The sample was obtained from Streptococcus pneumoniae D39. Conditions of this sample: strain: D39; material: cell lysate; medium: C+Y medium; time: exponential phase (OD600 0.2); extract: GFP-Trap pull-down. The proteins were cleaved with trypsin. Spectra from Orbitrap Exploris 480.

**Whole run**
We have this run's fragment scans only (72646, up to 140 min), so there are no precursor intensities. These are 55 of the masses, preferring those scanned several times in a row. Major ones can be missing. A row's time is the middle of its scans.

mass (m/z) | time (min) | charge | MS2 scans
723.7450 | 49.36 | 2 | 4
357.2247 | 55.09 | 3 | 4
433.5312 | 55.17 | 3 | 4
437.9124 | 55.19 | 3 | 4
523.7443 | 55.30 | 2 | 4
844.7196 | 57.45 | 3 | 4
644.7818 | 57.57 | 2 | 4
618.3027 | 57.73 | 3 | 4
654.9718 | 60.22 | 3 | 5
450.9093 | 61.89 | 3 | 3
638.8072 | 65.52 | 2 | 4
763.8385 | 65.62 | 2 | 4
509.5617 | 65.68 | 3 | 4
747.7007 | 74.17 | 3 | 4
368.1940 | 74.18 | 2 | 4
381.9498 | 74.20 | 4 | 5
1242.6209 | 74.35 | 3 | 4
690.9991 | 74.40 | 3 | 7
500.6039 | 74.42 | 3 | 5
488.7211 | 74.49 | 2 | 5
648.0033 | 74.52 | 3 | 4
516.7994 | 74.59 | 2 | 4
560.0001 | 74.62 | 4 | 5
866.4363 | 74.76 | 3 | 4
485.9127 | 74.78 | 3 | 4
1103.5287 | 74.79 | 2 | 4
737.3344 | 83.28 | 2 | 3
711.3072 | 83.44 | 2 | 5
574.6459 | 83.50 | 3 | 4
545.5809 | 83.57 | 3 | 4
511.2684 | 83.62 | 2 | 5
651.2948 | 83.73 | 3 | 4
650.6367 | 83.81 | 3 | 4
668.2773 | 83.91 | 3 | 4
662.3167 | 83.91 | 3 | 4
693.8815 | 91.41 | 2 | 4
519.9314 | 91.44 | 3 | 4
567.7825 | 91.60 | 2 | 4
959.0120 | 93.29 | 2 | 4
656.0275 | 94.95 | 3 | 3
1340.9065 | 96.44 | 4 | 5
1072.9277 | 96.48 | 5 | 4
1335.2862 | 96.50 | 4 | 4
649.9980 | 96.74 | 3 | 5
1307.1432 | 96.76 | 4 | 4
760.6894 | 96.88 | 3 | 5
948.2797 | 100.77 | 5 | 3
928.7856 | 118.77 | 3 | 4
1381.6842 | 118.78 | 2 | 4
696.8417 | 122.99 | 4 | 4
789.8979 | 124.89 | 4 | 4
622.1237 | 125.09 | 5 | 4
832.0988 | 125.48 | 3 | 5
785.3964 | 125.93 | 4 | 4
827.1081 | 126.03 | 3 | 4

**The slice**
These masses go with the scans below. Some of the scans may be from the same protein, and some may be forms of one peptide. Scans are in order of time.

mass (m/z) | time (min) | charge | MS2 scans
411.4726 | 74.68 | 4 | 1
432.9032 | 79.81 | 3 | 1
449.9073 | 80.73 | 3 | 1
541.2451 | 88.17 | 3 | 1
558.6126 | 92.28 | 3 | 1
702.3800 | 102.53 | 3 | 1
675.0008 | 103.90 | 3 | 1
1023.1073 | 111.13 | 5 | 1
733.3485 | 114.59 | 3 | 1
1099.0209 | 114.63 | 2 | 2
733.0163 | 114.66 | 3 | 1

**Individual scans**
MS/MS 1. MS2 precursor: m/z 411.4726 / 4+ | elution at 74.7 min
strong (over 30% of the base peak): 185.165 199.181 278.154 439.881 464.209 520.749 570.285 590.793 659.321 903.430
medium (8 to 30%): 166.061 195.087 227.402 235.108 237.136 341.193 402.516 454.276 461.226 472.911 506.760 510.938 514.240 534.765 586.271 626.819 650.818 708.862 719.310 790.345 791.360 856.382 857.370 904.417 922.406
Putative peptide: IIVHGENRFDALMK (confidence 0.90)
From: Biotin carboxylase (accC, A0A0H2ZNI3)
Marked peaks: 278.15 [y_2] | 590.79 [y_10++] | 659.32 [y_11++] | 439.88 [y_11+++] | 708.86 [y_12++] | 472.91 [y_12+++] | 626.82 [b_11++] | 650.82 [y_11-NH3++] | 199.18 [a_2]

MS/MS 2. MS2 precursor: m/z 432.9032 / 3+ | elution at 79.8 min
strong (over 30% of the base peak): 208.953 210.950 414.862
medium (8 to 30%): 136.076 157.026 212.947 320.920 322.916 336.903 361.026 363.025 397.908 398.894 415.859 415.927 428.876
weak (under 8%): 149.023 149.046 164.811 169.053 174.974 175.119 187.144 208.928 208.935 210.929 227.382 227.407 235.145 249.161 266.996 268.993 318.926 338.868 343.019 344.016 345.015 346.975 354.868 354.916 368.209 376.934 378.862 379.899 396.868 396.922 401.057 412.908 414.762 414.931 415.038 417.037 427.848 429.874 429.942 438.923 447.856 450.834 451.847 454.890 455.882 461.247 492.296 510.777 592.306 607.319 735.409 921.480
Putative peptide: IYVGEKDFGLR (confidence 0.90)
From: Peptidase, U32 family protein (SPD_0704, A0A0H2ZPN6)
Marked peaks: 175.12 [y_1] | 492.30 [y_4] | 607.32 [y_5] | 735.41 [y_6] | 368.21 [y_6++] | 921.48 [y_8] | 461.25 [y_8++] | 510.78 [y_9++] | 592.31 [y_10++] | 249.16 [a_2] | 136.08 [immonium Y]

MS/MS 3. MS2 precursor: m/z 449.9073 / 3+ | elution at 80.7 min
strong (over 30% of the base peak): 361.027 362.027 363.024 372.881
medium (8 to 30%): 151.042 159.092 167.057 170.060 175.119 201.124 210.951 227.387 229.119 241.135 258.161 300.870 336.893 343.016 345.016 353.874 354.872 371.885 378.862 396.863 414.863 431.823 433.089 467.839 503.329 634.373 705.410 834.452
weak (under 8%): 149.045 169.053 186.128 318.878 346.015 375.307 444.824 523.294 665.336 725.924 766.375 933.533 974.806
Putative peptide: WVEVEAMSIKR (confidence 0.98)
From: Saccharopine dehydrogenase (lys1, A0A0H2ZP94)
Marked peaks: 175.12 [y_1] | 503.33 [y_4] | 634.37 [y_5] | 705.41 [y_6] | 834.45 [y_7] | 258.16 [a_2] | 159.09 [immonium W]

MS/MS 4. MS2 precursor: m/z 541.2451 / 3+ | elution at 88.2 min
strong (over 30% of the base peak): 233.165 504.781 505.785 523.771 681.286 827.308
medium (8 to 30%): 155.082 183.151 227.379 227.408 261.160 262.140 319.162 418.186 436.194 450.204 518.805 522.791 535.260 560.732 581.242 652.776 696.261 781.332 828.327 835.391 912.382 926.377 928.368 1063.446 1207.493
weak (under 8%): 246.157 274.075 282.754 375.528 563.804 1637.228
Putative peptide: FIGPSGHVMDMMGDK (confidence 0.99)
From: Biotin carboxylase (accC, A0A0H2ZNI3)
Marked peaks: 262.14 [y_2] | 319.16 [y_3] | 450.20 [y_4] | 581.24 [y_5] | 696.26 [y_6] | 827.31 [y_7] | 926.38 [y_8] | 1063.45 [y_9] | 560.73 [y_10++] | 1207.49 [y_11] | 652.78 [y_12++] | 681.29 [y_13++] | 261.16 [b_2] | 233.17 [a_2] | 155.08 [int GP]

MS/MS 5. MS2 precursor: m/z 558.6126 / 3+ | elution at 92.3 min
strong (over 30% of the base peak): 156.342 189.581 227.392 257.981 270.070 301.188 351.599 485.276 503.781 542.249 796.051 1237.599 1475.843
Putative peptide: INAENPAFNFAPSPGK (confidence 0.60)
From: Biotin carboxylase (accC, A0A0H2ZNI3), if the peptide is right
Marked peaks: 301.19 [y_3] | 485.28 [y_5] | 542.25 [b_5]

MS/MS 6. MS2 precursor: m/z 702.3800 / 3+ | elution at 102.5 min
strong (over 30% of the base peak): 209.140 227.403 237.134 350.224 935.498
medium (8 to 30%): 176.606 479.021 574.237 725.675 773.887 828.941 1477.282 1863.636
Putative peptide: HVLVPGLTDRDDDLIELGK (confidence 0.60)
From: Pyruvate formate-lyase-activating enzyme (pflA, A0A0H2ZPG2), if the peptide is right
Marked peaks: 828.94 [y_15++] | 237.13 [b_2] | 350.22 [b_3] | 773.89 [b_14++] | 209.14 [a_2]

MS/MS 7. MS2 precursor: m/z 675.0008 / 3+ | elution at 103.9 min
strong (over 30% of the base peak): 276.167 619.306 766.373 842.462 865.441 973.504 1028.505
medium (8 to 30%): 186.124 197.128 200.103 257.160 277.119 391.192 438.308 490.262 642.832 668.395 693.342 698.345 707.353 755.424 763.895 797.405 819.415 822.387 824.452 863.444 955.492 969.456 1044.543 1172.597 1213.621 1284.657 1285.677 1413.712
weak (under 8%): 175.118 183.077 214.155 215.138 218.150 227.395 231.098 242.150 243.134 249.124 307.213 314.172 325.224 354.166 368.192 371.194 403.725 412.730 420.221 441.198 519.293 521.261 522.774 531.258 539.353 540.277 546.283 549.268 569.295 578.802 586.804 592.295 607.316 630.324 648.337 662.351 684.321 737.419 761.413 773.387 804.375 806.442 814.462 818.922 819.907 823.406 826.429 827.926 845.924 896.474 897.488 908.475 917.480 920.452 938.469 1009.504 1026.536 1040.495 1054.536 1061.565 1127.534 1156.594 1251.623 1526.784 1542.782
Putative peptide: VEKPDDLVSAFETASSEAK (confidence 0.90)
From: Biotin carboxylase (accC, A0A0H2ZNI3)
Marked peaks: 218.15 [y_2] | 521.26 [y_5] | 592.30 [y_6] | 693.34 [y_7] | 822.39 [y_8] | 969.46 [y_9] | 1040.50 [y_10] | 1127.53 [y_11] | 569.30 [b_5] | 684.32 [b_6] | 797.41 [b_7] | 896.47 [b_8] | 1054.54 [b_10] | 804.38 [y_8-H2O] | 707.35 [b_13-H2O++]

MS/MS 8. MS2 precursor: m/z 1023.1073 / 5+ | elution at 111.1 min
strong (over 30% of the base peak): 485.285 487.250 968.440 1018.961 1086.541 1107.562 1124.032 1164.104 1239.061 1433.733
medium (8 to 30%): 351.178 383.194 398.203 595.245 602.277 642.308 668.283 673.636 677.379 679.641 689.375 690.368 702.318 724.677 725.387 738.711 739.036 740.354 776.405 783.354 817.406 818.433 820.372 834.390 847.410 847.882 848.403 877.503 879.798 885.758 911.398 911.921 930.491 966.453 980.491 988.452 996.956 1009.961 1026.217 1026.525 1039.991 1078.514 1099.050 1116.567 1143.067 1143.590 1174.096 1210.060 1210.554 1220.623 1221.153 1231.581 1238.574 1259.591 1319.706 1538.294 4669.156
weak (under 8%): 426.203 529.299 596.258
Putative peptide: no confident match

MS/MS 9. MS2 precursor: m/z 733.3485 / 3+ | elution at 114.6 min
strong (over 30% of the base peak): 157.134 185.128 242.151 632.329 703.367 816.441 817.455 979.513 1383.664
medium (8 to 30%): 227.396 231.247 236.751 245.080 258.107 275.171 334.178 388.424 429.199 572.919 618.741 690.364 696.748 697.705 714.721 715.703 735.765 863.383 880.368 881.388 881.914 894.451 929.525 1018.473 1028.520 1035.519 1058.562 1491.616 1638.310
Putative peptide: AIDENSSYMQEIIAEDIQK as its M+1 isotope (confidence 0.99)
From: ATP-dependent Clp protease ATP-binding subunit ClpX (clpX, Q04JH9)
Marked peaks: 275.17 [y_2] | 632.33 [y_5] | 703.37 [y_6] | 816.44 [y_7] | 929.53 [y_8] | 1058.56 [y_9] | 185.13 [b_2] | 429.20 [b_4] | 880.37 [b_8] | 157.13 [a_2]

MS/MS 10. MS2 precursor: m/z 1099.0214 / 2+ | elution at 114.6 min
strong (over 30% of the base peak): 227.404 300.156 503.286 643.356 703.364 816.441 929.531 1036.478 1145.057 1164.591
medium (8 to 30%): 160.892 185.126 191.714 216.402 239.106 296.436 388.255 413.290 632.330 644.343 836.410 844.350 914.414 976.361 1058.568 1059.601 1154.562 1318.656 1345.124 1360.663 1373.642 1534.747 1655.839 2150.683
Putative peptide: AIDENSSYMQEIIAEDIQK (confidence 0.99)
From: ATP-dependent Clp protease ATP-binding subunit ClpX (clpX, Q04JH9)
Marked peaks: 388.26 [y_3] | 503.29 [y_4] | 632.33 [y_5] | 703.36 [y_6] | 816.44 [y_7] | 929.53 [y_8] | 1058.57 [y_9] | 185.13 [b_2] | 300.16 [b_3]

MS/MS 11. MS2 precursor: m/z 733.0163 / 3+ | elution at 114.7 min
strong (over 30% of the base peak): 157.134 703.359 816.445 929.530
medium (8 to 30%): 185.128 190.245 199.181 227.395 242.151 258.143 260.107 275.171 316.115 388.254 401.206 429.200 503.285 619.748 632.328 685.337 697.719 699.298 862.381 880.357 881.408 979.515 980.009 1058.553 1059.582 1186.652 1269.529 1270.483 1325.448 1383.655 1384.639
Same neutral mass as scan 10, in a different charge state and at about the same time. The peaks in common include scan 10's b_2, y_3, y_4, y_5, y_6, y_7, y_8 and y_9.
Putative peptide: AIDENSSYMQEIIAEDIQK (confidence 0.99)
From: ATP-dependent Clp protease ATP-binding subunit ClpX (clpX, Q04JH9)
Marked peaks: 275.17 [y_2] | 388.25 [y_3] | 503.29 [y_4] | 632.33 [y_5] | 703.36 [y_6] | 816.45 [y_7] | 929.53 [y_8] | 1058.55 [y_9] | 1186.65 [y_10] | 185.13 [b_2] | 429.20 [b_4] | 880.36 [b_8] | 258.14 [y_2-NH3] | 699.30 [b_7-H2O] | 157.13 [a_2] | 401.21 [a_4] | 242.15 [int IQ] | 260.11 [int MQ] | 316.12 [int AED]

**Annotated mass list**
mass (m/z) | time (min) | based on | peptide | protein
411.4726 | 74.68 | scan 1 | IIVHGENRFDALMK | accC
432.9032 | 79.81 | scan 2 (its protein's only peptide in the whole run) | IYVGEKDFGLR | Peptidase, U32 family protein (A0A0H2ZPN6) (rests on one peptide)
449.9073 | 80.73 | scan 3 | WVEVEAMSIKR | lys1
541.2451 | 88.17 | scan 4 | FIGPSGHVMDMMGDK | accC
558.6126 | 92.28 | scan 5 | INAENPAFNFAPSPGK (uncertain) | accC, if the peptide is right
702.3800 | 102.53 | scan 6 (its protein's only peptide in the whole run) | HVLVPGLTDRDDDLIELGK (uncertain) | pflA, if the peptide is right (rests on one peptide)
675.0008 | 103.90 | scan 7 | VEKPDDLVSAFETASSEAK | accC
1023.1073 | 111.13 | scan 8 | no label | -
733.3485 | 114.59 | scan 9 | AIDENSSYMQEIIAEDIQK as its M+1 isotope | clpX
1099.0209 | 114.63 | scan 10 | AIDENSSYMQEIIAEDIQK | clpX
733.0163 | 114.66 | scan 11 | AIDENSSYMQEIIAEDIQK | clpX

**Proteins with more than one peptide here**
- Scans 1, 4 and 7: 3 peptides of Biotin carboxylase (accC, A0A0H2ZNI3). These scans cover residues 102-116, 171-189 and 391-404 of its 455 residues. Scan 5 may belong here too.